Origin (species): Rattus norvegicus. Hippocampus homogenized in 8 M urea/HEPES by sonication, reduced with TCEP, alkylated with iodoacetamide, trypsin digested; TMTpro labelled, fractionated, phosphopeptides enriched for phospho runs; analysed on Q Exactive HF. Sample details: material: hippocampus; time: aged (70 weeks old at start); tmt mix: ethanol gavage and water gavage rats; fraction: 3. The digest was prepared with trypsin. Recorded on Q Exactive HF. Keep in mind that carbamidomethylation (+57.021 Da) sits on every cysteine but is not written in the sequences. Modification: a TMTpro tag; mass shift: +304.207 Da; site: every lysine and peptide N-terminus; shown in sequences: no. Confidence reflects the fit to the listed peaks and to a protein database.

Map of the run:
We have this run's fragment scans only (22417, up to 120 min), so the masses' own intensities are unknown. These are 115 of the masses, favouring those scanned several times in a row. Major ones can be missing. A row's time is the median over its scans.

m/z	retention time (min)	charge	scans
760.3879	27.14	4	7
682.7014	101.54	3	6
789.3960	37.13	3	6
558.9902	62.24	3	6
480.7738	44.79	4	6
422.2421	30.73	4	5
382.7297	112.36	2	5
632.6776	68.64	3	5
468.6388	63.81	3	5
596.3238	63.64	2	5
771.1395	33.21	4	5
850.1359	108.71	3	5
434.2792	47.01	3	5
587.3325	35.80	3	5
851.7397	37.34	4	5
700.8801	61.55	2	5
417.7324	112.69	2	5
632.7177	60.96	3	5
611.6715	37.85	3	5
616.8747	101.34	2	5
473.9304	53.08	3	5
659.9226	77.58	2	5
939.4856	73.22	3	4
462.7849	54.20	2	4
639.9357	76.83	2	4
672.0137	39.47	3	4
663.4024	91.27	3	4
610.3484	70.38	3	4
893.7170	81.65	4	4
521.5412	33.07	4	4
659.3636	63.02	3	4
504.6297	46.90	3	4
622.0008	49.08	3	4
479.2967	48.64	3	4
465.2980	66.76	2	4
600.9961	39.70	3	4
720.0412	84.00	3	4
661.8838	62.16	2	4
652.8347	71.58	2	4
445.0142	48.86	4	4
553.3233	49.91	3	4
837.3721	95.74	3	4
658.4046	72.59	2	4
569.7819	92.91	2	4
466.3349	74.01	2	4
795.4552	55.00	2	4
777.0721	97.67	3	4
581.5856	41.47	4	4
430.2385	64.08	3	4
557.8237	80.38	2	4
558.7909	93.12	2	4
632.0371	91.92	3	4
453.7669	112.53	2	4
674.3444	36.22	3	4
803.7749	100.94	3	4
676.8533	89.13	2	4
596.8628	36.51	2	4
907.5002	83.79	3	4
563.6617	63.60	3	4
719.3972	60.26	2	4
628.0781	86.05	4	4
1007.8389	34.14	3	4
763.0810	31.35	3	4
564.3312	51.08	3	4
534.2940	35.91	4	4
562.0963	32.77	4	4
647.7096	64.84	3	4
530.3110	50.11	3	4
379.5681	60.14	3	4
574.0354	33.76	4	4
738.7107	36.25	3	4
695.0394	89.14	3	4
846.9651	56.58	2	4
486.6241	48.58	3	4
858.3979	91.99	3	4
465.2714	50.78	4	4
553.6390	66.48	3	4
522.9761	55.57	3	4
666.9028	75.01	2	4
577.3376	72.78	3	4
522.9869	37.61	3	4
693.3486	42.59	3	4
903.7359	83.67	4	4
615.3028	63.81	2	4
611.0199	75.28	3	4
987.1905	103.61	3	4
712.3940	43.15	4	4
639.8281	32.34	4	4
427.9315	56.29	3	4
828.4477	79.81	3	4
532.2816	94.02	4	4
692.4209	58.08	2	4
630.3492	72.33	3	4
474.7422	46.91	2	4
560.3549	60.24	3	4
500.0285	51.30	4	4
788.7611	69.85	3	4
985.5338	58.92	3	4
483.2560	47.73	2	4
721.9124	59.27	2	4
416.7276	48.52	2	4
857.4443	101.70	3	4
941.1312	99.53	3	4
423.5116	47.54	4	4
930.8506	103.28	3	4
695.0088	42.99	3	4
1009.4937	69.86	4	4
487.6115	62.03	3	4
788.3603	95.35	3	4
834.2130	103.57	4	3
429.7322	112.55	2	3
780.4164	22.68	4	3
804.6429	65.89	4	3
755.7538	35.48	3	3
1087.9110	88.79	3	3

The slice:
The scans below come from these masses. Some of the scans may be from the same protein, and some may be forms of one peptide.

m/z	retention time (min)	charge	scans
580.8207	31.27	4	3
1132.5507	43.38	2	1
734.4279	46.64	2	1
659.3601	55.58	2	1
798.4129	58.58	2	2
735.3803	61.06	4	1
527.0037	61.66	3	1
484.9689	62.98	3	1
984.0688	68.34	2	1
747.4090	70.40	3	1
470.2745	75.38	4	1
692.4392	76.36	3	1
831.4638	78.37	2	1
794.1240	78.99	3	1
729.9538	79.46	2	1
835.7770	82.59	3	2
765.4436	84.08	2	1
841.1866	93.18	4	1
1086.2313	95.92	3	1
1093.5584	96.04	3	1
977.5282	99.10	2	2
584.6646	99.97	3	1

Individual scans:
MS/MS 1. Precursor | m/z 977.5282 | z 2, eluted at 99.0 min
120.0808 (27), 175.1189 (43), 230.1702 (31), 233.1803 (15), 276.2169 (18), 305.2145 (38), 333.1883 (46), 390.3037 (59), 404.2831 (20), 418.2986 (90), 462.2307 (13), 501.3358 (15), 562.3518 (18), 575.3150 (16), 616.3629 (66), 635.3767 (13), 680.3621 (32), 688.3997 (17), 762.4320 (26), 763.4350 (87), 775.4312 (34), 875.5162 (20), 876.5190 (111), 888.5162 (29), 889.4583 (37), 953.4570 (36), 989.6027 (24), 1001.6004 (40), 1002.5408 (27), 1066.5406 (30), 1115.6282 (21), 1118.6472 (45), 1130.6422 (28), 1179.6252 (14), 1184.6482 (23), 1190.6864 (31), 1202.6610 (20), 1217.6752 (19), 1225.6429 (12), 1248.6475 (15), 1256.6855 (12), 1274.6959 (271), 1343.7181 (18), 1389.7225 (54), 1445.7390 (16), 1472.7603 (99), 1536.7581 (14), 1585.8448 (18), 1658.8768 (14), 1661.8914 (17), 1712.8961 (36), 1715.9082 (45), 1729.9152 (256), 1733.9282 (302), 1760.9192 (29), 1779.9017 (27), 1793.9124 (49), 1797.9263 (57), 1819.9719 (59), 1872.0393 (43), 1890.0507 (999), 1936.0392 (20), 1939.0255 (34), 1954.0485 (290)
Peaks accounted for:
ion	m/z
y_1	175.1189
intact tag	305.2145
y_3	333.1883
a_1	390.3037
b_1	418.2986
y_4	462.2307
b_2-CH4SO	501.3358
y_5	575.3150
b_3-CH4SO	616.3629
b_3	680.3621
y_6	688.3997
y_7	775.4312
y_8	888.5162
b_6-CH4SO	889.4583
b_6	953.4570
y_9	1001.6004
b_7-CH4SO	1002.5408
b_7	1066.5406
b_8-CH4SO	1115.6282
y_10	1130.6422
b_8	1179.6252
b_9-CH4SO	1202.6610
y_11	1217.6752
b_9-H2O	1248.6475
y_12-H2O	1256.6855
y_12	1274.6959
y_13	1389.7225
y_14-CH4SO	1472.7603
y_14	1536.7581
prec	1954.0485
Ranking:
- LM[Oxidation]DGSEILSLLESAR - 0.99

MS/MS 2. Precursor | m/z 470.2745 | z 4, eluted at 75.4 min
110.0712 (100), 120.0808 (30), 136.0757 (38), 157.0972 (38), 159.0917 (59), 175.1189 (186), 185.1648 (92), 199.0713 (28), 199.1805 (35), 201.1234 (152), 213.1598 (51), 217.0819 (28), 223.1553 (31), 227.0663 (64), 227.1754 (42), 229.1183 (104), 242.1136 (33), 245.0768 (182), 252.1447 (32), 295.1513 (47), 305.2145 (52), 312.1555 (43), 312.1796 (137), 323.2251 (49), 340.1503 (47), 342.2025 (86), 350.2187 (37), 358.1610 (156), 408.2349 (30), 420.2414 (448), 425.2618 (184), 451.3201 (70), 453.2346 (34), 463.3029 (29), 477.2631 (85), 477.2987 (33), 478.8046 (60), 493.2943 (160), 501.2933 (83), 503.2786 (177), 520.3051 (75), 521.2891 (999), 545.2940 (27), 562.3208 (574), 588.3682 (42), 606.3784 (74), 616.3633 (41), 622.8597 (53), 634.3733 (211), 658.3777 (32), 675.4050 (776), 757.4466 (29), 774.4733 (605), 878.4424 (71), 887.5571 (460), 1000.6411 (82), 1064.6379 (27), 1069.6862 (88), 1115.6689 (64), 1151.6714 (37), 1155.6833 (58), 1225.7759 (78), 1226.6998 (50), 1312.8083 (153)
Peaks accounted for:
ion	m/z
imm(H)	110.0712
y_1	175.1189
internal LV-CO	185.1648
internal IL-CO	199.1805
internal DI-CO	201.1234
internal LV	213.1598
internal ED-CO	217.0819
internal ED-H2O	227.0663
internal IL	227.1754
internal DI	229.1183
internal ED	245.0768
y_2-NH3	295.1513
intact tag	305.2145
y_2	312.1796
internal IED-H2O	340.1503
internal DIL	342.2025
internal VLH	350.2187
internal IED	358.1610
y_3-NH3	408.2349
b_1	420.2414
y_3	425.2618
internal LVLH	463.3029
a_2	493.2943
internal LHLH	501.2933
b_2-H2O	503.2786
b_2	521.2891
y_4-NH3	545.2940
y_4	562.3208
a_3	606.3784
b_3-H2O	616.3633
y_10²⁺	622.8597
b_3	634.3733
y_5-NH3	658.3777
y_5	675.4050
y_6-NH3	757.4466
y_6	774.4733
b_5	878.4424
y_7	887.5571
y_8	1000.6411
y_9	1115.6689
y_10-H2O	1226.6998
Ranking:
- DTIEDILVLHLHR - 0.99

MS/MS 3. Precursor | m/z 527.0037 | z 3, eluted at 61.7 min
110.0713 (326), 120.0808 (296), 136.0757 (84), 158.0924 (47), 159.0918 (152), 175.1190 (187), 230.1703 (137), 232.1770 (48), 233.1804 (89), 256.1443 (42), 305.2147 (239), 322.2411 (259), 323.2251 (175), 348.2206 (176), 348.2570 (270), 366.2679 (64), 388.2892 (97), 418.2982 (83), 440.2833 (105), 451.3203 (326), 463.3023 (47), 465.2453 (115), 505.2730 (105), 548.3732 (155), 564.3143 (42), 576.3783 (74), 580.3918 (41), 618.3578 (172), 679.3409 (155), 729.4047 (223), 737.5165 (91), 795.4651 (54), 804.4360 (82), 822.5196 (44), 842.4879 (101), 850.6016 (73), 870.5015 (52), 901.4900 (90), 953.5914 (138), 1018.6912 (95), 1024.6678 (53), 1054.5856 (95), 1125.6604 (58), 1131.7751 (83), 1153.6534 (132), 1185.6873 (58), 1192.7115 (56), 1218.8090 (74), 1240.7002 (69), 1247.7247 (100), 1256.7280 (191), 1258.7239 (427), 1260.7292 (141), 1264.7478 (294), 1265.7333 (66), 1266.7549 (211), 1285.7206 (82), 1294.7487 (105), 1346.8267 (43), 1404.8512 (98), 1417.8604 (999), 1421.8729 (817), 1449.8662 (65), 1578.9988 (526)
Peaks accounted for:
ion	m/z
y_1-NH3	158.0924
imm(W)	159.0918
y_1	175.1190
intact tag	305.2147
y_6	729.4047
b_1	737.5165
y_7	842.4879
b_2	850.6016
b_4	1018.6912
b_5	1131.7751
b_6	1218.8090
prec	1578.9988
Ranking:
- KLPALSWR - 0.90

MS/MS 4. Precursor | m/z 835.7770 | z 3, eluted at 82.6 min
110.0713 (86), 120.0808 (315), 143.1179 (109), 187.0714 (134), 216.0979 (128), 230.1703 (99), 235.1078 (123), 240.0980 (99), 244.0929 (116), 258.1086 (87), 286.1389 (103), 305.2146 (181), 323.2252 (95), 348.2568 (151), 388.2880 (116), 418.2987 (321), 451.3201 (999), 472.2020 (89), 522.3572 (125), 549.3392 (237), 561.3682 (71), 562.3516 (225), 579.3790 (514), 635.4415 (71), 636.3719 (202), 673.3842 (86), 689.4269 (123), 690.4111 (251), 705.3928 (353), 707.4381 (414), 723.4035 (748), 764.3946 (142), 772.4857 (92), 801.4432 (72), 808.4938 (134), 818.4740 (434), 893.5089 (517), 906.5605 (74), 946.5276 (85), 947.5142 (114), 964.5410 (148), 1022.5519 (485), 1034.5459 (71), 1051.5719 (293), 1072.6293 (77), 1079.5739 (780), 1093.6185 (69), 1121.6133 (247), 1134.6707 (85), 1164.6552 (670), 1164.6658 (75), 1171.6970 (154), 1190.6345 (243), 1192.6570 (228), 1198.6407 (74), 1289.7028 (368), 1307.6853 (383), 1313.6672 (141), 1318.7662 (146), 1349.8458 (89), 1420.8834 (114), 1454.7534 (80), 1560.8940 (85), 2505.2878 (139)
Peaks accounted for:
ion	m/z
imm(F)	120.0808
internal GE	187.0714
internal SQ	216.0979
internal FS	235.1078
internal QE-H2O	240.0980
internal GEG	244.0929
internal QE	258.1086
internal GID	286.1389
intact tag	305.2146
b_1	418.2987
y_1	451.3201
b_2	549.3392
y_2-H2O	561.3682
y_2-NH3	562.3516
y_2	579.3790
b_3	636.3719
y_3-H2O	689.4269
y_3-NH3	690.4111
b_4-H2O	705.3928
y_3	707.4381
b_4	723.4035
b_5-H2O	818.4740
b_6	893.5089
y_5-H2O	946.5276
y_5-NH3	947.5142
y_5	964.5410
b_7	1022.5519
y_6-NH3	1034.5459
y_6	1051.5719
b_8	1079.5739
a_9	1164.6658
b_9	1192.6570
y_7	1198.6407
b_10	1307.6853
y_8	1313.6672
b_11	1454.7534
Ranking:
- IMSSIGEGIDFSQEQQK - 0.99

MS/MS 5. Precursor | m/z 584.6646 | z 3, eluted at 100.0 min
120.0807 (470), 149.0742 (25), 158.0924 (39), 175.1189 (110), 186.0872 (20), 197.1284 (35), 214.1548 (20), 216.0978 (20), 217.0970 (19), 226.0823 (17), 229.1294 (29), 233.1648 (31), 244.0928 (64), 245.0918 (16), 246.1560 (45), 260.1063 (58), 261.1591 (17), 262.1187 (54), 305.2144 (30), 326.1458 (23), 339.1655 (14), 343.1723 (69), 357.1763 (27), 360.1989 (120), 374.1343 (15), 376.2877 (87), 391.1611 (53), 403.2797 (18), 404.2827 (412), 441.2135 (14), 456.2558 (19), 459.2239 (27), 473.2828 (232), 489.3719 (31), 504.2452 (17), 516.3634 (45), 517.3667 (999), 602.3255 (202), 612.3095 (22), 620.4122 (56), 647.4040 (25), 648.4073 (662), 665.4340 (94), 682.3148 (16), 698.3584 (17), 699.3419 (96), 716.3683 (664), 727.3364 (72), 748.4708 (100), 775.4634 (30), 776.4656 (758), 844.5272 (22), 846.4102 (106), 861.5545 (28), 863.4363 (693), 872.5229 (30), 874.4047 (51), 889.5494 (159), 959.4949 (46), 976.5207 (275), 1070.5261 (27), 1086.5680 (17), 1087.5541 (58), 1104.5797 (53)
Peaks accounted for:
ion	m/z
imm(F)	120.0807
y_1-NH3	158.0924
y_1	175.1189
internal NA	186.0872
internal NE-CO	216.0978
internal NE-H2O	226.0823
y_2-NH3	229.1294
internal LF-CO	233.1648
internal NE	244.0928
y_2	246.1560
internal MQ	260.1063
internal LF	261.1591
internal FN	262.1187
intact tag	305.2144
internal NEI-H2O	339.1655
y_3-NH3	343.1723
internal NEI	357.1763
y_3	360.1989
a_1	376.2877
internal FNE	391.1611
b_1	404.2827
y_4-NH3	456.2558
y_4	473.2828
a_2	489.3719
internal LFNE	504.2452
b_2	517.3667
y_5	602.3255
a_3	620.4122
b_3	648.4073
y_6-H2O	698.3584
y_6-NH3	699.3419
y_6	716.3683
a_4	748.4708
b_4	776.4656
y_7-NH3	846.4102
a_5	861.5545
y_7	863.4363
b_5-NH3	872.5229
b_5	889.5494
y_8-NH3	959.4949
y_8	976.5207
y_9-H2O	1086.5680
y_9-NH3	1087.5541
y_9	1104.5797
Ranking:
- VLMQLFNEINAR - 0.99

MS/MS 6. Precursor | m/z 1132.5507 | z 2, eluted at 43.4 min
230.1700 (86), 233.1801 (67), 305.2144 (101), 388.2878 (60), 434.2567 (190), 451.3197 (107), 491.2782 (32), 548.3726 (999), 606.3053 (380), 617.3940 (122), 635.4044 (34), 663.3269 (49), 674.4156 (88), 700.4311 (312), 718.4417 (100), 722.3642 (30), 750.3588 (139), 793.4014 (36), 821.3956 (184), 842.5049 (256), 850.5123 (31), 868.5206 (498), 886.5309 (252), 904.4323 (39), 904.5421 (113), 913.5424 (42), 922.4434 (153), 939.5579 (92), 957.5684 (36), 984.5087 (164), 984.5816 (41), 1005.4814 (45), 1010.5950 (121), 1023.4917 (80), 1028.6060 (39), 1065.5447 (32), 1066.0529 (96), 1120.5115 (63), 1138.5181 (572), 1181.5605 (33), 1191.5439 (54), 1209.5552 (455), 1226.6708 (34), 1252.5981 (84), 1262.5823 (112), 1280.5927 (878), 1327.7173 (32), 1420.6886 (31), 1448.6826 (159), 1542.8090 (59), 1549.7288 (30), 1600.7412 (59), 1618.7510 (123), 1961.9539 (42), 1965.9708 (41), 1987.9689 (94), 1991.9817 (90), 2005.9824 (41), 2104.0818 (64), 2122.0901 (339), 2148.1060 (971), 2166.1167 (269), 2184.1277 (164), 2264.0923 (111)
Peaks accounted for:
ion	m/z
intact tag	305.2144
b_1	434.2567
y_1	451.3197
b_2	491.2782
y_2	548.3726
b_3	606.3053
y_3-H3PO4	617.3940
b_4	663.3269
y_4-H3PO4	718.4417
a_5	722.3642
b_5	750.3588
a_6	793.4014
b_6	821.3956
y_6-H3PO4	886.5309
b_7-H2O	904.4323
b_7	922.4434
y_7-H3PO4	957.5684
y_6	984.5087
b_8-H2O	1005.4814
b_8	1023.4917
y_8-H3PO4	1028.6060
b_9-H2O	1120.5115
b_9	1138.5181
a_10	1181.5605
b_10-H2O	1191.5439
b_10	1209.5552
a_11	1252.5981
b_11-H2O	1262.5823
b_11	1280.5927
a_13	1420.6886
b_13	1448.6826
b_14	1549.7288
b_15-H3PO4	1618.7510
prec	2264.0923
Ranking:
- EGDGSATTDAAPATS[Phospho]PK - 0.98

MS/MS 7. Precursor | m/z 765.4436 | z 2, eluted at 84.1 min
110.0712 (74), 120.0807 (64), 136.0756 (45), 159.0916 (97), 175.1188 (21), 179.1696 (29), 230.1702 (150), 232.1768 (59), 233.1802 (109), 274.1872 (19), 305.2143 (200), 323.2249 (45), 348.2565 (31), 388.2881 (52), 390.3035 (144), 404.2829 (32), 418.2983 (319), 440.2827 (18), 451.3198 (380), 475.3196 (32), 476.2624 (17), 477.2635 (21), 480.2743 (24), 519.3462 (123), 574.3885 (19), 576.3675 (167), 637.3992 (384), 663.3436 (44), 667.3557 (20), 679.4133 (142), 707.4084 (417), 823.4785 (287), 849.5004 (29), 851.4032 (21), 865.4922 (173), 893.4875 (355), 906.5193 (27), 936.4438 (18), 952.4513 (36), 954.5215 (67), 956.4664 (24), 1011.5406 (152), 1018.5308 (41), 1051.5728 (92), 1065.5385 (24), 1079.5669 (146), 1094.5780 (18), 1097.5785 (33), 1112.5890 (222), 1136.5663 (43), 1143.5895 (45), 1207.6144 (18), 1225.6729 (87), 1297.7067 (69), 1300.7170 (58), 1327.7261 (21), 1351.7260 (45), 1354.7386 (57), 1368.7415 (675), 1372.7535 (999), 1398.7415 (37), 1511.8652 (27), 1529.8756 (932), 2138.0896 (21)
Peaks accounted for:
ion	m/z
imm(W)	159.0916
intact tag	305.2143
a_1	390.3035
b_1	418.2983
y_1	451.3198
b_2	519.3462
b_3	576.3675
y_2	637.3992
a_4	679.4133
b_4	707.4084
y_3	823.4785
a_5	865.4922
b_5	893.4875
y_4	954.5215
y_5	1011.5406
a_6	1051.5728
b_6	1079.5669
y_6-H2O	1094.5780
y_6	1112.5890
prec	1529.8756
Ranking:
- LTGMWWK - 0.99

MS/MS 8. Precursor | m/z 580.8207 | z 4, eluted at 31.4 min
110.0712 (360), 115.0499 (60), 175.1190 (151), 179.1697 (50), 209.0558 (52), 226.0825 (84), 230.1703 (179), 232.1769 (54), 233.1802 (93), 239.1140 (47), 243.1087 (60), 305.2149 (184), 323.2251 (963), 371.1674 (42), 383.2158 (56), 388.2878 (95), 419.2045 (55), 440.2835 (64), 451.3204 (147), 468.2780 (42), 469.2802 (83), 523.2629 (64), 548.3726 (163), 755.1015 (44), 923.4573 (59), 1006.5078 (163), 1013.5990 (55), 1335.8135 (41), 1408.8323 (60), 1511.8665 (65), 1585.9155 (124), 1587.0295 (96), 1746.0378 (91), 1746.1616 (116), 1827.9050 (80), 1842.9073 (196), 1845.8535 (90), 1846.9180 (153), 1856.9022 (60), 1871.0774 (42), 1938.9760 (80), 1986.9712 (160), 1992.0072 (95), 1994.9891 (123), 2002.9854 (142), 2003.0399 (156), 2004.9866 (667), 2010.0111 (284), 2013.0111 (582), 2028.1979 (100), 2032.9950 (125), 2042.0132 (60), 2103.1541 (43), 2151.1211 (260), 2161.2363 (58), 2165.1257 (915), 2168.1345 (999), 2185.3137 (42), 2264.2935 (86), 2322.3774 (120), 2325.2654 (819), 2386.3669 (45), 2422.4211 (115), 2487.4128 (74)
Peaks accounted for: nothing assigned
Ranking: none found

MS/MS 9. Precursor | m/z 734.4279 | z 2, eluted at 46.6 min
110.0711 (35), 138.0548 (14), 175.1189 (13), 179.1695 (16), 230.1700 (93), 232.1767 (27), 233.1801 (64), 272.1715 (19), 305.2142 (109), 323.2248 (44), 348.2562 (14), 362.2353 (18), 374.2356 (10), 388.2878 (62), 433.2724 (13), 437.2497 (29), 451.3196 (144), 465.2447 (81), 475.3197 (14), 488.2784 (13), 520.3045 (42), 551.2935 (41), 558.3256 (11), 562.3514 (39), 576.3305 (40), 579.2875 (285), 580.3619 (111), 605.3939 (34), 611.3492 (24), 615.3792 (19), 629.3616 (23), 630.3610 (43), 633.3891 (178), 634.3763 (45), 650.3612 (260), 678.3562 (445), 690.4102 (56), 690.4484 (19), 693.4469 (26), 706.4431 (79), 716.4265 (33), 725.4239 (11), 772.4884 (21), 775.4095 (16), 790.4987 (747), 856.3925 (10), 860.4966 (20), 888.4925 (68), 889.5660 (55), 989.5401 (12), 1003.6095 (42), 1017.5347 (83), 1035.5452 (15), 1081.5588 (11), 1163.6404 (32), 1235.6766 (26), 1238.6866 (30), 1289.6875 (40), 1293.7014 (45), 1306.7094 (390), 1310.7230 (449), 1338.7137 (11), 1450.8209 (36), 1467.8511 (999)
Peaks accounted for:
ion	m/z
intact tag	305.2142
a_1	437.2497
y_1	451.3196
b_1	465.2447
a_2	551.2935
y_2-H2O	562.3514
b_2	579.2875
y_2	580.3619
a_3	650.3612
b_3	678.3562
y_3	693.4469
prec-H2O²⁺	725.4239
y_4-H2O	772.4884
b_4	775.4095
y_4	790.4987
a_5	860.4966
b_5	888.4925
y_5	889.5660
a_6	989.5401
y_6	1003.6095
b_6	1017.5347
prec	1467.8511
Ranking:
- CNVPIEK - 0.99

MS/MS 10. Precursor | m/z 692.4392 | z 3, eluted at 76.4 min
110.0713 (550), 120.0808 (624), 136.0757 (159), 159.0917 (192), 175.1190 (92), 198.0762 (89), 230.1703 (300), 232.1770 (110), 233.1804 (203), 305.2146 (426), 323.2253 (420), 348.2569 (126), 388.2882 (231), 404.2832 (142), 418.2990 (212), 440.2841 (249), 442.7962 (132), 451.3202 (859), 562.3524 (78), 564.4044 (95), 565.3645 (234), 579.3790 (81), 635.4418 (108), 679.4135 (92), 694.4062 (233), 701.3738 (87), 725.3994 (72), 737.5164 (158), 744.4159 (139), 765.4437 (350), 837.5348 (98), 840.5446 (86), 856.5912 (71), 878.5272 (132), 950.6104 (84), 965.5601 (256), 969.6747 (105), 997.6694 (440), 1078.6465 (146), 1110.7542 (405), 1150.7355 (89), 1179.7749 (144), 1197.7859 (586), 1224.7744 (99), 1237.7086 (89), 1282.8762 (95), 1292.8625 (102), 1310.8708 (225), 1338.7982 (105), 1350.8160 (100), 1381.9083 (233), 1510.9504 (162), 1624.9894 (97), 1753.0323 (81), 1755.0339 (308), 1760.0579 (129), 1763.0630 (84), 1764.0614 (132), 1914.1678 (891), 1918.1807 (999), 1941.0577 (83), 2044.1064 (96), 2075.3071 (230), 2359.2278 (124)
Peaks accounted for:
ion	m/z
imm(F)	120.0808
intact tag	305.2146
b_2²⁺	442.7962
y_1	451.3202
y_2	565.3645
y_3	694.4062
b_1	737.5164
y_4	765.4437
a_2	856.5912
y_5	878.5272
y_6	965.5601
a_3	969.6747
b_3	997.6694
y_7	1078.6465
b_4	1110.7542
b_5-H2O	1179.7749
b_5	1197.7859
a_6	1282.8762
b_6-H2O	1292.8625
b_6	1310.8708
y_9	1338.7982
b_7	1381.9083
b_8	1510.9504
b_9	1624.9894
prec	2075.3071
Ranking:
- KFLLSLAENK - 0.99

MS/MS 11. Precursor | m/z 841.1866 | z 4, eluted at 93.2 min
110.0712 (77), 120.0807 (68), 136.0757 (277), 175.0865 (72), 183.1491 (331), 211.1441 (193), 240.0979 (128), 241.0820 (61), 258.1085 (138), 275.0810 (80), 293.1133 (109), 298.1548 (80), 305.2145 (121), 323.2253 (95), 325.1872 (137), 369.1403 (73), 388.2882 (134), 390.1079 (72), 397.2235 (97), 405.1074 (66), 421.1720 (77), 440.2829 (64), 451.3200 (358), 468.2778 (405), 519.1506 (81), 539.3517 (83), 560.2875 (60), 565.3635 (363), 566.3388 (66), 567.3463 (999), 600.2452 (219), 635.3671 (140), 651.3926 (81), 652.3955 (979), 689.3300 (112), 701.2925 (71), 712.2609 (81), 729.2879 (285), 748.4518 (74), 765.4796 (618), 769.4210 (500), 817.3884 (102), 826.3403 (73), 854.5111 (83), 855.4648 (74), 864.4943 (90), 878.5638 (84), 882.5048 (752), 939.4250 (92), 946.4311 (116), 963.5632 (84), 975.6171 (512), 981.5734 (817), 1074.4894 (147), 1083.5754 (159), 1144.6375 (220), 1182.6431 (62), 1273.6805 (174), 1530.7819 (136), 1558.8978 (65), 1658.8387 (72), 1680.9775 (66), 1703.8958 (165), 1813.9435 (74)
Peaks accounted for:
ion	m/z
imm(Y)	136.0757
internal PL-CO	183.1491
internal PL	211.1441
internal EQ-H2O	240.0979
internal EQ	258.1085
internal NC	275.0810
internal YE	293.1133
intact tag	305.2145
internal PLN	325.1872
internal NCD	390.1079
internal CDE	405.1074
internal YEQ	421.1720
a_1	440.2829
y_1	451.3200
b_1	468.2778
internal NCDE	519.1506
a_2	539.3517
y_2	565.3635
b_2	567.3463
internal PLNCD	600.2452
y_3-NH3	635.3671
y_3	652.3955
internal PLNCDE	729.2879
y_4-NH3	748.4518
y_4	765.4796
b_3	769.4210
a_4	854.5111
b_4-H2O	864.4943
y_5	878.5638
b_4	882.5048
b_5-H2O	963.5632
y_6	975.6171
b_5	981.5734
b_6	1144.6375
b_7	1273.6805
b_9	1530.7819
b_10	1658.8387
y_12	1703.8958
y_13-H2O	1813.9435
Ranking:
- YVW[Oxidation]LVYEQEQPLNCDEPILSNK - 0.90

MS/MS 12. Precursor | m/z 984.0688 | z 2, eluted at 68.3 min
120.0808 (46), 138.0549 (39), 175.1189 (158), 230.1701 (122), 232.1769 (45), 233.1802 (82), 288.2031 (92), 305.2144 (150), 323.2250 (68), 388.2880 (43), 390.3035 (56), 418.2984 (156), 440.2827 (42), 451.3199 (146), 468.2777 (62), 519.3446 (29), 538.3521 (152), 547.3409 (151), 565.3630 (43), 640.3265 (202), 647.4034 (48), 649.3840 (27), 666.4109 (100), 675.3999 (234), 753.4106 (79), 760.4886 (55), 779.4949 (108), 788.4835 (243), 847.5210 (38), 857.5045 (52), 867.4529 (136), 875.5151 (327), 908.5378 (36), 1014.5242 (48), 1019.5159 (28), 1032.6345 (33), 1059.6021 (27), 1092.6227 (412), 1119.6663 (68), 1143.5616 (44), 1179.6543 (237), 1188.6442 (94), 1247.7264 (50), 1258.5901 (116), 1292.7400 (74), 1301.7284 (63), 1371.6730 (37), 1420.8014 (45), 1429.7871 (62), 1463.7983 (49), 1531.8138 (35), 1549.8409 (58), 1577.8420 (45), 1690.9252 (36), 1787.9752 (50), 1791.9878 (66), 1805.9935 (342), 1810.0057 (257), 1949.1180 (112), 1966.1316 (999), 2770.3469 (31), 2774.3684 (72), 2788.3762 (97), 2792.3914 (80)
Peaks accounted for:
ion	m/z
intact tag	305.2144
a_1	390.3035
b_1	418.2984
y_1	451.3199
a_2	519.3446
y_2	538.3521
b_2	547.3409
a_3	647.4034
y_3-NH3	649.3840
y_3	666.4109
b_3	675.3999
a_4	760.4886
y_4	779.4949
b_4	788.4835
a_5	847.5210
b_5-H2O	857.5045
b_5	875.5151
y_5	908.5378
b_7	1059.6021
y_7	1092.6227
y_8	1179.6543
b_8	1188.6442
y_9	1292.7400
b_9	1301.7284
y_10	1420.8014
b_10	1429.7871
y_11	1549.8409
Ranking:
- LEQLSPSELQSK - 0.99

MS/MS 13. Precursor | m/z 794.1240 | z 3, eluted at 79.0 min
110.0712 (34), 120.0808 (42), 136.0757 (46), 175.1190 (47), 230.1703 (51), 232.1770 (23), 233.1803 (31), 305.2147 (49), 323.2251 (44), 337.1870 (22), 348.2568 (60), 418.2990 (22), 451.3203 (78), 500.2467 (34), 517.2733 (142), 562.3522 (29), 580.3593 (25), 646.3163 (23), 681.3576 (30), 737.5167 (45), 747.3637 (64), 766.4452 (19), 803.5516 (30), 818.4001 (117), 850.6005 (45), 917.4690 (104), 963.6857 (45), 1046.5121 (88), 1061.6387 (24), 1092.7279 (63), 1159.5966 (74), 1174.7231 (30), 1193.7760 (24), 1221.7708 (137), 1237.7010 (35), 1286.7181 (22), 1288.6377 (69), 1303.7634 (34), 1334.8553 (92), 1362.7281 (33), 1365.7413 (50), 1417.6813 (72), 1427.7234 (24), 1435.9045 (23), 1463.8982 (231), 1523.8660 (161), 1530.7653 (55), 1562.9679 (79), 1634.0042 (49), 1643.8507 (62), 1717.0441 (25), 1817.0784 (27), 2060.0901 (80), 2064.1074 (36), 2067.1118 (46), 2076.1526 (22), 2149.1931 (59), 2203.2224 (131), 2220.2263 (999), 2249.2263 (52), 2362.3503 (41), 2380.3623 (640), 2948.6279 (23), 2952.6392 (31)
Peaks accounted for:
ion	m/z
y_1	175.1190
intact tag	305.2147
y_5-NH3	500.2467
y_5	517.2733
y_6	646.3163
b_1	737.5167
y_7	747.3637
y_8	818.4001
b_2	850.6005
y_9	917.4690
b_3	963.6857
y_10	1046.5121
b_4	1092.7279
y_11	1159.5966
a_5	1193.7760
b_5	1221.7708
y_12	1288.6377
b_6	1334.8553
y_13	1417.6813
a_7	1435.9045
b_7	1463.8982
y_14	1530.7653
b_8	1562.9679
b_9	1634.0042
y_15	1643.8507
b_10-H2O	1717.0441
prec	2380.3623
Ranking:
- KLLEELEVATEPTGSR - 0.99

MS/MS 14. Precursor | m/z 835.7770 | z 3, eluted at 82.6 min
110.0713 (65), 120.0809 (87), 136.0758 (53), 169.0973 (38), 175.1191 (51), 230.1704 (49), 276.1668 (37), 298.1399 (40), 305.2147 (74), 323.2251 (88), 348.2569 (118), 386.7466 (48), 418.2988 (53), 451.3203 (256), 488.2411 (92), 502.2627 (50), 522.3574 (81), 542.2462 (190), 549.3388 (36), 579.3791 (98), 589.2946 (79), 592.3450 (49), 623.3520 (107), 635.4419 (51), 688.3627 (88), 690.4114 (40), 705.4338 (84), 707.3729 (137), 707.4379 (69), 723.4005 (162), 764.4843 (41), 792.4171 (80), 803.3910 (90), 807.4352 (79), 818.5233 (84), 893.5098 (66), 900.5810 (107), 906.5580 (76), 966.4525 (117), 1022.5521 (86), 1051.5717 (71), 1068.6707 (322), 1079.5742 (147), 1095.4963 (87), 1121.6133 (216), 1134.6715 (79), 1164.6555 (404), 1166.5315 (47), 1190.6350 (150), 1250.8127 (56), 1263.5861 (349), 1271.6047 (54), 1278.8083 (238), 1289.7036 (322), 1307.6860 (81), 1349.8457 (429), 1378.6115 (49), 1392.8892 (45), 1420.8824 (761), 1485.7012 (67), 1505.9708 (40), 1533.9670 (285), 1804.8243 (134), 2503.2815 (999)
Same precursor as scan 4 and at about the same time. Shared peaks include scan 4's b_6, b_7, b_8, b_10, y_1, y_2, y_3 and y_6.
Peaks accounted for:
ion	m/z
imm(F)	120.0809
intact tag	305.2147
b_1	418.2988
y_1	451.3203
b_2	549.3388
y_2	579.3791
y_3-NH3	690.4114
y_3	707.4379
b_4	723.4005
b_6	893.5098
b_7	1022.5521
y_6	1051.5717
b_8	1079.5742
b_10	1307.6860
Ranking:
- IMSSIGEGIDFSQEQQK - 0.90

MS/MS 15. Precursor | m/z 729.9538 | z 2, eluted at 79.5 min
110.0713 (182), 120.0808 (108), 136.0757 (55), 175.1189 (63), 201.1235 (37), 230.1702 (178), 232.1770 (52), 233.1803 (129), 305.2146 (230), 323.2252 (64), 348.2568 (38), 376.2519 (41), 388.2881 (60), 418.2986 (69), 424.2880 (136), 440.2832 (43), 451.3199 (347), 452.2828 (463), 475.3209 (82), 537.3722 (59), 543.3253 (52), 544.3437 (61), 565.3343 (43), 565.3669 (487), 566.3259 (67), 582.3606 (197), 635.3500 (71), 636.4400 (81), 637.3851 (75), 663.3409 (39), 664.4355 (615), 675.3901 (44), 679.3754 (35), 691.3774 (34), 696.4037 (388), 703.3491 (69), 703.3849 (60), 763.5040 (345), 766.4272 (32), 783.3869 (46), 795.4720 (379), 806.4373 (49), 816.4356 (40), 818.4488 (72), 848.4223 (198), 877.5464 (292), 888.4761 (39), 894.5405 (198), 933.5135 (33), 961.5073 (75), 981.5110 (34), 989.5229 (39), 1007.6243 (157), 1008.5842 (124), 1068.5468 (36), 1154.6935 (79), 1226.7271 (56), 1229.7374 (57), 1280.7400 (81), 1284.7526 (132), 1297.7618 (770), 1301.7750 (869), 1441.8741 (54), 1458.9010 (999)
Peaks accounted for:
ion	m/z
imm(F)	120.0808
intact tag	305.2146
a_1	424.2880
y_1	451.3199
b_1	452.2828
a_2	537.3722
y_2-NH3	565.3343
b_2	565.3669
y_2	582.3606
a_3	636.4400
b_3	664.4355
y_3-NH3	679.3754
y_3	696.4037
b_4	763.5040
y_4	795.4720
b_5	877.5464
y_5	894.5405
y_6	1007.6243
b_6	1008.5842
prec	1458.9010
Ranking:
- FLVVNMK - 0.99

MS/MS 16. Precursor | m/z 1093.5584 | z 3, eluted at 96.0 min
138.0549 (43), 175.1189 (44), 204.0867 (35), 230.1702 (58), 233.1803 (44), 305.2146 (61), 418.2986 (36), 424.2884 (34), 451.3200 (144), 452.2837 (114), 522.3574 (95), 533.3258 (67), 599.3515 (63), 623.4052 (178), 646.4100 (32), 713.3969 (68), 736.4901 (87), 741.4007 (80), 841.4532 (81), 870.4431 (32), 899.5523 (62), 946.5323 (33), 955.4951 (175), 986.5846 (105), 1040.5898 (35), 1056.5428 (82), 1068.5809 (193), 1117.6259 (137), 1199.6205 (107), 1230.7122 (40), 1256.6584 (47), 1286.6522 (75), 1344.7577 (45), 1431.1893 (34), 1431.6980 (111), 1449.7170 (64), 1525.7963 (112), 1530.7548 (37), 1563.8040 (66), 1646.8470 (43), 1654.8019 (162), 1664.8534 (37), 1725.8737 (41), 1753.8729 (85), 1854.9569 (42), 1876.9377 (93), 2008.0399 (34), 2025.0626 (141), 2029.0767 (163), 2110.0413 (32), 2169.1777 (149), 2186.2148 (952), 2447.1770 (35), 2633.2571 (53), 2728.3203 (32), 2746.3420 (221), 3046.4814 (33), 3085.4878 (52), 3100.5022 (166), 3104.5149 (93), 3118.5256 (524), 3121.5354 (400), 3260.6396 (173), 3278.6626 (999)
Peaks accounted for:
ion	m/z
y_1	175.1189
intact tag	305.2146
b_1	418.2986
b_2	533.3258
b_3	646.4100
y_7	741.4007
y_8	870.4431
b_5	946.5323
y_10	1056.5428
y_12	1256.6584
y_26²⁺	1431.1893
y_26²⁺+i	1431.6980
y_15	1525.7963
b_11	1654.8019
a_12	1725.8737
b_12	1753.8729
y_18	1854.9569
b_16	2110.0413
y_23	2447.1770
y_24	2633.2571
y_25-H2O	2728.3203
y_25	2746.3420
prec	3278.6626
Ranking:
- LDLWNLNNDTEVPTASISVEGNPALNR plus a sodium ion in place of a proton (+21.982 Da), site not determined - 0.90

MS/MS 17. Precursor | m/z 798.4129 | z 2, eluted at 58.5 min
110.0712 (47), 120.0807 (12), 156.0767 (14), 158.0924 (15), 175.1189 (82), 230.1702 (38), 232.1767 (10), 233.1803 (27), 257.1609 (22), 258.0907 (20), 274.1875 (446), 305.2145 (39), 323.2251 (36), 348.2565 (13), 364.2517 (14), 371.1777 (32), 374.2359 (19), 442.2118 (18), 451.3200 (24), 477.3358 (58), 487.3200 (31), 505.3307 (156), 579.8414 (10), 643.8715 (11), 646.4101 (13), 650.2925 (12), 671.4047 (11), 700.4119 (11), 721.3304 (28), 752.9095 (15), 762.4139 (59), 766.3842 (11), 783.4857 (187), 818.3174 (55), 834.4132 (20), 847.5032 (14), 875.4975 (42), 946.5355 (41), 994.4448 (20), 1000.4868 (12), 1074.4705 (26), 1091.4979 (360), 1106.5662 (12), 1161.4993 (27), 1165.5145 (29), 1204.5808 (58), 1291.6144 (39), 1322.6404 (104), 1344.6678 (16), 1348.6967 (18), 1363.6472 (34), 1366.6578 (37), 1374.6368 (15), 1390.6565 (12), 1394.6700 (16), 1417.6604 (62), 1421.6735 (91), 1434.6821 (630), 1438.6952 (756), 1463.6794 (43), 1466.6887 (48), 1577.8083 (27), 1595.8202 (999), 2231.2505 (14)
Peaks accounted for:
ion	m/z
y_1-NH3	158.0924
y_1	175.1189
y_2-NH3	257.1609
y_2	274.1875
intact tag	305.2145
a_1	364.2517
internal IPC	371.1777
internal PCIA	442.2118
a_2	477.3358
b_2-H2O	487.3200
b_2	505.3307
y_5	650.2925
y_6	721.3304
b_4	762.4139
y_7	834.4132
a_5	847.5032
b_5	875.4975
b_6	946.5355
y_8	994.4448
y_9-NH3	1074.4705
y_9	1091.4979
b_7	1106.5662
y_10	1204.5808
b_9	1322.6404
prec	1595.8202
Ranking:
- SIPCIACTDVR - 0.99

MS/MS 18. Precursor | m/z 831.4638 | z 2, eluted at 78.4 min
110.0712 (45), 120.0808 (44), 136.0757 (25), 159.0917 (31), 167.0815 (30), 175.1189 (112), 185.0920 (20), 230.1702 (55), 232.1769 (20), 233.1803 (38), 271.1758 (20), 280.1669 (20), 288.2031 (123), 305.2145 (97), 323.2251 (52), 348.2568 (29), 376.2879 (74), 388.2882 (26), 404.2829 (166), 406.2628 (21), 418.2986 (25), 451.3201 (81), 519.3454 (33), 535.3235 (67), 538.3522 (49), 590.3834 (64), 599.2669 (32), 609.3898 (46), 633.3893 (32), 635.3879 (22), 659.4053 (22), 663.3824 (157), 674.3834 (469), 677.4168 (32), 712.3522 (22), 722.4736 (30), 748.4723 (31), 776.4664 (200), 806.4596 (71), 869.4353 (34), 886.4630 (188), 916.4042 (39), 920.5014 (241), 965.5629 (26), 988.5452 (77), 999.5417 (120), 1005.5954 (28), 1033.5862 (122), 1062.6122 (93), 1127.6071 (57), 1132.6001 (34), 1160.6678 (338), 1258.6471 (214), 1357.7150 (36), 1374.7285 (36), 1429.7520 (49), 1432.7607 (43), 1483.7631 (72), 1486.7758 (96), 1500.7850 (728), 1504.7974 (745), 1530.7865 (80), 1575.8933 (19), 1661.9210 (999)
Peaks accounted for:
ion	m/z
y_1	175.1189
y_2-NH3	271.1758
y_2	288.2031
intact tag	305.2145
a_1	376.2879
b_1	404.2829
b_2	535.3235
internal PDSGLE	599.2669
a_3	635.3879
b_3	663.3824
y_6	674.3834
a_4	748.4723
b_4	776.4664
y_8-NH3	869.4353
y_8	886.4630
b_6	988.5452
y_9	999.5417
y_10	1127.6071
b_8	1132.6001
y_11	1258.6471
b_10	1374.7285
prec	1661.9210
Ranking:
- VMQLPDSGLEIR - 0.99

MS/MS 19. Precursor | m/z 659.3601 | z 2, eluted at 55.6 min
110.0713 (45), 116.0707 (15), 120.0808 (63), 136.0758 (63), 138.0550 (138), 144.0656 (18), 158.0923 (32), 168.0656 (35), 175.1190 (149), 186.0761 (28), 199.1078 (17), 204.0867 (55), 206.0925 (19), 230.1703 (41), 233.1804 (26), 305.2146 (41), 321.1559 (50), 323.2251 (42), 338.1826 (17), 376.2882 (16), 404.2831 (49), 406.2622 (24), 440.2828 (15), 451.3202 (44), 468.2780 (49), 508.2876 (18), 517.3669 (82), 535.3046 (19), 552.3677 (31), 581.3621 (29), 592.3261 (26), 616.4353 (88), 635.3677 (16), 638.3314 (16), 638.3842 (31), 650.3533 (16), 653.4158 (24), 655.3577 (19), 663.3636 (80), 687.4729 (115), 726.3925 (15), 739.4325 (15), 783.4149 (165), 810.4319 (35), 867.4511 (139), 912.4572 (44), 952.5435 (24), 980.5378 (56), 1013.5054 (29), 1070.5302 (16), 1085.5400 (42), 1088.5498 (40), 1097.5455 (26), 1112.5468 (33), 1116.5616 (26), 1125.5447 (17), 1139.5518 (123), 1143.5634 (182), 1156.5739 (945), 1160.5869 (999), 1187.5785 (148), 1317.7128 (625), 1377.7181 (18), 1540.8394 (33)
Peaks accounted for:
ion	m/z
imm(F)	120.0808
imm(Y)	136.0758
y_1-NH3	158.0923
y_1	175.1190
intact tag	305.2146
y_2-NH3	321.1559
y_2	338.1826
b_1	406.2622
y_4	508.2876
b_2	535.3046
b_3	592.3261
a_4	635.3677
y_5-NH3	638.3314
prec-H2O²⁺	650.3533
y_5	655.3577
b_4	663.3636
y_6	726.3925
y_7	783.4149
b_5	810.4319
b_6	867.4511
y_8	912.4572
a_7	952.5435
b_7	980.5378
prec	1317.7128
Ranking:
- TEGAFGLYR - 0.99

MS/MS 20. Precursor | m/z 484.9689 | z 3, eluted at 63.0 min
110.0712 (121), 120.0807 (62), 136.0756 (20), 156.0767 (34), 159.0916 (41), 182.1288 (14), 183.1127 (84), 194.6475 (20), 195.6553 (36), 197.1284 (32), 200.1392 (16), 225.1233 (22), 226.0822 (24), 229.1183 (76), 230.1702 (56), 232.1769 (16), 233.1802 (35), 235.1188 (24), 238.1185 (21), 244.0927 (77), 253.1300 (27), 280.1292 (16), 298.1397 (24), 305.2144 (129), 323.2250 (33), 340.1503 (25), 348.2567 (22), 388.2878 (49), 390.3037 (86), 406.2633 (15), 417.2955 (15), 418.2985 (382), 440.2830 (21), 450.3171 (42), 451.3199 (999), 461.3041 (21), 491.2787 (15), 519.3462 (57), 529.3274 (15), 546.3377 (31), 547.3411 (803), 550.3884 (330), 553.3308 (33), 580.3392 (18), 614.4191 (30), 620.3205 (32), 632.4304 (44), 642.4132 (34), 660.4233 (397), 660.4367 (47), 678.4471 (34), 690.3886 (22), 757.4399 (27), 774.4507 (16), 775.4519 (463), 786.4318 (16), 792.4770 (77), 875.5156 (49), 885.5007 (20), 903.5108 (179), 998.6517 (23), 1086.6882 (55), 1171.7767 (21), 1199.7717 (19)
Peaks accounted for:
ion	m/z
internal LD	229.1183
internal DQ	244.0927
intact tag	305.2144
a_1	390.3037
b_1	418.2985
y_1	451.3199
a_2	519.3462
b_2-H2O	529.3274
b_2	547.3411
y_2	550.3884
a_3	632.4304
b_3-H2O	642.4132
b_3	660.4233
y_3-H2O	660.4367
y_3	678.4471
b_4-H2O	757.4399
b_4	775.4519
a_5	875.5156
b_5-H2O	885.5007
b_5	903.5108
Ranking:
- IELDQVK - 0.99

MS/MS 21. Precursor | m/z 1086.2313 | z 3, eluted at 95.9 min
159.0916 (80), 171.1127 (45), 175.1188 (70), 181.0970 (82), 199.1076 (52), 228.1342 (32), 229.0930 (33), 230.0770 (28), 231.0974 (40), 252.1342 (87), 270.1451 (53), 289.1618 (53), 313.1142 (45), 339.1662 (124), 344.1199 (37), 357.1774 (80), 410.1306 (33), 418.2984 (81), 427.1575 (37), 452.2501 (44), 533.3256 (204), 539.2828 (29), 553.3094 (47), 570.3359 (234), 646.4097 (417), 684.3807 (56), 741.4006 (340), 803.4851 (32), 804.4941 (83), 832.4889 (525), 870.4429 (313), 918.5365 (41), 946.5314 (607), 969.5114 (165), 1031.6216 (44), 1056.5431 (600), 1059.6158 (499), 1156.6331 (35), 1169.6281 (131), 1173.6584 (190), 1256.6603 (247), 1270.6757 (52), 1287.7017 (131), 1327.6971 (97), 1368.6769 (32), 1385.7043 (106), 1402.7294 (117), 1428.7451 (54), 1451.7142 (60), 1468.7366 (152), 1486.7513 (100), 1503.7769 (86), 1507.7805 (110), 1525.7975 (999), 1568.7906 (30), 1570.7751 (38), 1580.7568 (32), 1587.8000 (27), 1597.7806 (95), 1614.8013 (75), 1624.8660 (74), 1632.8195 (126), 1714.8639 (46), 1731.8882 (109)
Against scan 16, this peptide measures about 21.98 Da lighter. The peaks in common include scan 16's b_3, b_5, y_1, y_7, y_8, y_10, y_12 and y_15. Shifted by that mass: scan 16's b_11 to 1632.8195, b_12 to 1731.8882.
Peaks accounted for:
ion	m/z
imm(W)	159.0916
internal PT-CO	171.1127
y_1	175.1188
internal PT-H2O	181.0970
internal PT	199.1076
internal NL	228.1342
internal NN	229.0930
internal ND	230.0770
internal TE	231.0974
internal PTA-H2O	252.1342
internal PTA	270.1451
y_2	289.1618
internal NND	344.1199
internal PTAS	357.1774
b_1	418.2984
b_2	533.3256
y_5-NH3	553.3094
y_5	570.3359
b_3	646.4097
y_6	684.3807
y_7	741.4006
a_4	804.4941
b_4	832.4889
y_8	870.4429
a_5	918.5365
b_5	946.5314
y_9	969.5114
a_6	1031.6216
y_10	1056.5431
b_6	1059.6158
b_7-NH3	1156.6331
y_11	1169.6281
b_7	1173.6584
y_12	1256.6603
b_8-NH3	1270.6757
b_8	1287.7017
y_13	1327.6971
b_9-NH3	1385.7043
b_9	1402.7294
y_14	1428.7451
b_10-NH3	1486.7513
b_10	1503.7769
y_15-H2O	1507.7805
y_15	1525.7975
b_11-H2O	1614.8013
y_16	1624.8660
b_11	1632.8195
b_12-NH3	1714.8639
b_12	1731.8882
Ranking:
- LDLWNLNNDTEVPTASISVEGNPALNR - 0.99

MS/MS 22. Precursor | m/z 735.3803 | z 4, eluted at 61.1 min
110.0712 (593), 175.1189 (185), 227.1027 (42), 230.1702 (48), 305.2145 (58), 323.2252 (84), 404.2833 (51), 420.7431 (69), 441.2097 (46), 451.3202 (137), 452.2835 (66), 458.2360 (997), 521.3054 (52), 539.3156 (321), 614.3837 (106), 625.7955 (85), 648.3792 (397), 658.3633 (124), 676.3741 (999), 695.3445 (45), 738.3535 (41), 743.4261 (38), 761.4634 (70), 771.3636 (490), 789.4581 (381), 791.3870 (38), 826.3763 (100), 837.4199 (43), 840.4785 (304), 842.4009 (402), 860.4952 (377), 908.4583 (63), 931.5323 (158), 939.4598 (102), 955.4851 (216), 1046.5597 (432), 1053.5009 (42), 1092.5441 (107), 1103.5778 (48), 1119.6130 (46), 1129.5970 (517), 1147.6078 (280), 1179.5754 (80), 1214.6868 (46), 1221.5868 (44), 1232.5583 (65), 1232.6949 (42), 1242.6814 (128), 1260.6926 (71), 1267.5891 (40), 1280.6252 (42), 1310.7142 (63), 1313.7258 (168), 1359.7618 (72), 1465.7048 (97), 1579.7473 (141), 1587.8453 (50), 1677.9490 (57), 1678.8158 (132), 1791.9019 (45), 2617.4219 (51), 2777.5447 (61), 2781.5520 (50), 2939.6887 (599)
Peaks accounted for:
ion	m/z
imm(H)	110.0712
y_1	175.1189
intact tag	305.2145
y_4-NH3	441.2097
b_1	452.2835
y_4	458.2360
b_2-H2O	521.3054
b_2	539.3156
a_3	648.3792
b_3-H2O	658.3633
b_3	676.3741
a_4	761.4634
y_7	771.3636
b_4	789.4581
y_8	842.4009
b_5	860.4952
b_6	931.5323
y_9	955.4851
b_7	1046.5597
y_10	1092.5441
a_8	1119.6130
b_8-H2O	1129.5970
b_8	1147.6078
y_11	1179.5754
a_9	1232.6949
b_9-H2O	1242.6814
b_9	1260.6926
y_12	1280.6252
b_10	1359.7618
y_15	1465.7048
y_16	1579.7473
b_13	1587.8453
y_17	1678.8158
y_18	1791.9019
Ranking:
- FSHLAADTIVNGGATSHLAPTDPADR - 0.99

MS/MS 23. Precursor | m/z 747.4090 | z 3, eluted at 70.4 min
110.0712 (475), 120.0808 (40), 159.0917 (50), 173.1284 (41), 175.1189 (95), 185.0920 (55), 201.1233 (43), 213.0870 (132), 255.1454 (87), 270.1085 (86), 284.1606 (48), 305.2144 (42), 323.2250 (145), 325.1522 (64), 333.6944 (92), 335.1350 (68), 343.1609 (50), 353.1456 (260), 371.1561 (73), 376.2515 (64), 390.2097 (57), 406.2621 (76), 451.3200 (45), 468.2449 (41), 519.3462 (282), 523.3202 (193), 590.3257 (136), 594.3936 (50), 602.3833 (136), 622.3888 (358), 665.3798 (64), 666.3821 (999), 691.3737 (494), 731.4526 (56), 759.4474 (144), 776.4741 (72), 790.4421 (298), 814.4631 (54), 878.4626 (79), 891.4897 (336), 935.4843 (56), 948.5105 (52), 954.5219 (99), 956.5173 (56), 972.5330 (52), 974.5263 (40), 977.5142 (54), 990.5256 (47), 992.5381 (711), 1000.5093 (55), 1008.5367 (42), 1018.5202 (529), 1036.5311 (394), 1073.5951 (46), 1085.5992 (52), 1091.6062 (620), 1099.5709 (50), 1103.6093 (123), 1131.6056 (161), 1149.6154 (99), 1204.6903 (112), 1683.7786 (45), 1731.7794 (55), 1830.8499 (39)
Peaks accounted for:
ion	m/z
internal VT-CO	173.1284
y_1	175.1189
internal PD-CO	185.0920
internal VT	201.1233
internal PD	213.0870
internal PDG	270.1085
intact tag	305.2144
internal PDGT	371.1561
y_3	390.2097
b_1	406.2621
b_2	519.3462
y_5	590.3257
b_3-CH4SO	602.3833
b_3	666.3821
y_6	691.3737
y_7	790.4421
b_5-CH4SO	814.4631
b_5	878.4626
y_8	891.4897
b_6	935.4843
b_7-CH4SO	972.5330
y_9-H2O	974.5263
y_9	992.5381
a_7	1008.5367
b_7-H2O	1018.5202
b_7	1036.5311
y_10-H2O	1073.5951
y_10	1091.6062
b_8-H2O	1131.6056
b_8	1149.6154
y_11	1204.6903
Ranking:
- TIM[Oxidation]PDGTIVTTVTTVQSR - 0.99

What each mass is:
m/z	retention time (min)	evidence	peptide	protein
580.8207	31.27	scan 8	unlabelled	-
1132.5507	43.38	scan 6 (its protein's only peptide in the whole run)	EGDGSATTDAAPATS[Phospho]PK	Gap43 (rests on one peptide)
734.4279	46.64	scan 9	CNVPIEK	Prkn
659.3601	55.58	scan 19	TEGAFGLYR	Slc25a25
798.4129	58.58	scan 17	SIPCIACTDVR	Prkn
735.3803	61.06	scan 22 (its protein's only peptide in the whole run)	FSHLAADTIVNGGATSHLAPTDPADR	Hip1r (rests on one peptide)
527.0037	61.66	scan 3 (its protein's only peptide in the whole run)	KLPALSWR	Lrig2 (rests on one peptide)
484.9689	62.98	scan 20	IELDQVK	Ccdc90b
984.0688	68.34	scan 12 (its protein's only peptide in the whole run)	LEQLSPSELQSK	Selenoo (rests on one peptide)
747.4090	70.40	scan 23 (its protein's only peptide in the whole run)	TIM[Oxidation]PDGTIVTTVTTVQSR	C2cd2l (rests on one peptide)
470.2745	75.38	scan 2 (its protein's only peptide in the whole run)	DTIEDILVLHLHR	Inpp5b (rests on one peptide)
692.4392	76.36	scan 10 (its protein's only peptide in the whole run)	KFLLSLAENK	Cmip (rests on one peptide)
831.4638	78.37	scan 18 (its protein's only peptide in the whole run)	VMQLPDSGLEIR	Dvl1 (rests on one peptide)
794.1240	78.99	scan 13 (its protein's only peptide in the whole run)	KLLEELEVATEPTGSR	Igbp1 (rests on one peptide)
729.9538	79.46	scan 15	FLVVNMK	Pebp1
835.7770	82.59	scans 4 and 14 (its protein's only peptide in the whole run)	IMSSIGEGIDFSQEQQK	Anks1a (rests on one peptide)
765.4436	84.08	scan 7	LTGMWWK	a variant or close relative of Slc25a25
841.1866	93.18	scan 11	YVW[Oxidation]LVYEQEQPLNCDEPILSNK	Pebp1
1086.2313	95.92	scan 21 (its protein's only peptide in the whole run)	LDLWNLNNDTEVPTASISVEGNPALNR	Dync1i2 (rests on one peptide)
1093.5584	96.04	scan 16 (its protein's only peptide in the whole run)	LDLWNLNNDTEVPTASISVEGNPALNR with a sodium ion in place of a proton (+21.982 Da) (unlocalised)	Dync1i2 (rests on one peptide)
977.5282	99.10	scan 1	LM[Oxidation]DGSEILSLLESAR	Epb41l3
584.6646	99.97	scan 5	VLMQLFNEINAR	Atp2b1

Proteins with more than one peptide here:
- Scans 7 and 19: 2 peptides of Mitochondrial adenyl nucleotide antiporter SLC25A25 (Slc25a25, Q8K3P6) or of its close relatives.
- Scans 9 and 17: 2 peptides of E3 ubiquitin-protein ligase parkin (Prkn, Q9JK66). These scans cover residues 235-245 and 421-427 of its 465 residues.
- Scans 11 and 15: 2 peptides of Phosphatidylethanolamine-binding protein 1 (Pebp1, P31044). These scans cover residues 87-93 and 120-141 of its 187 residues.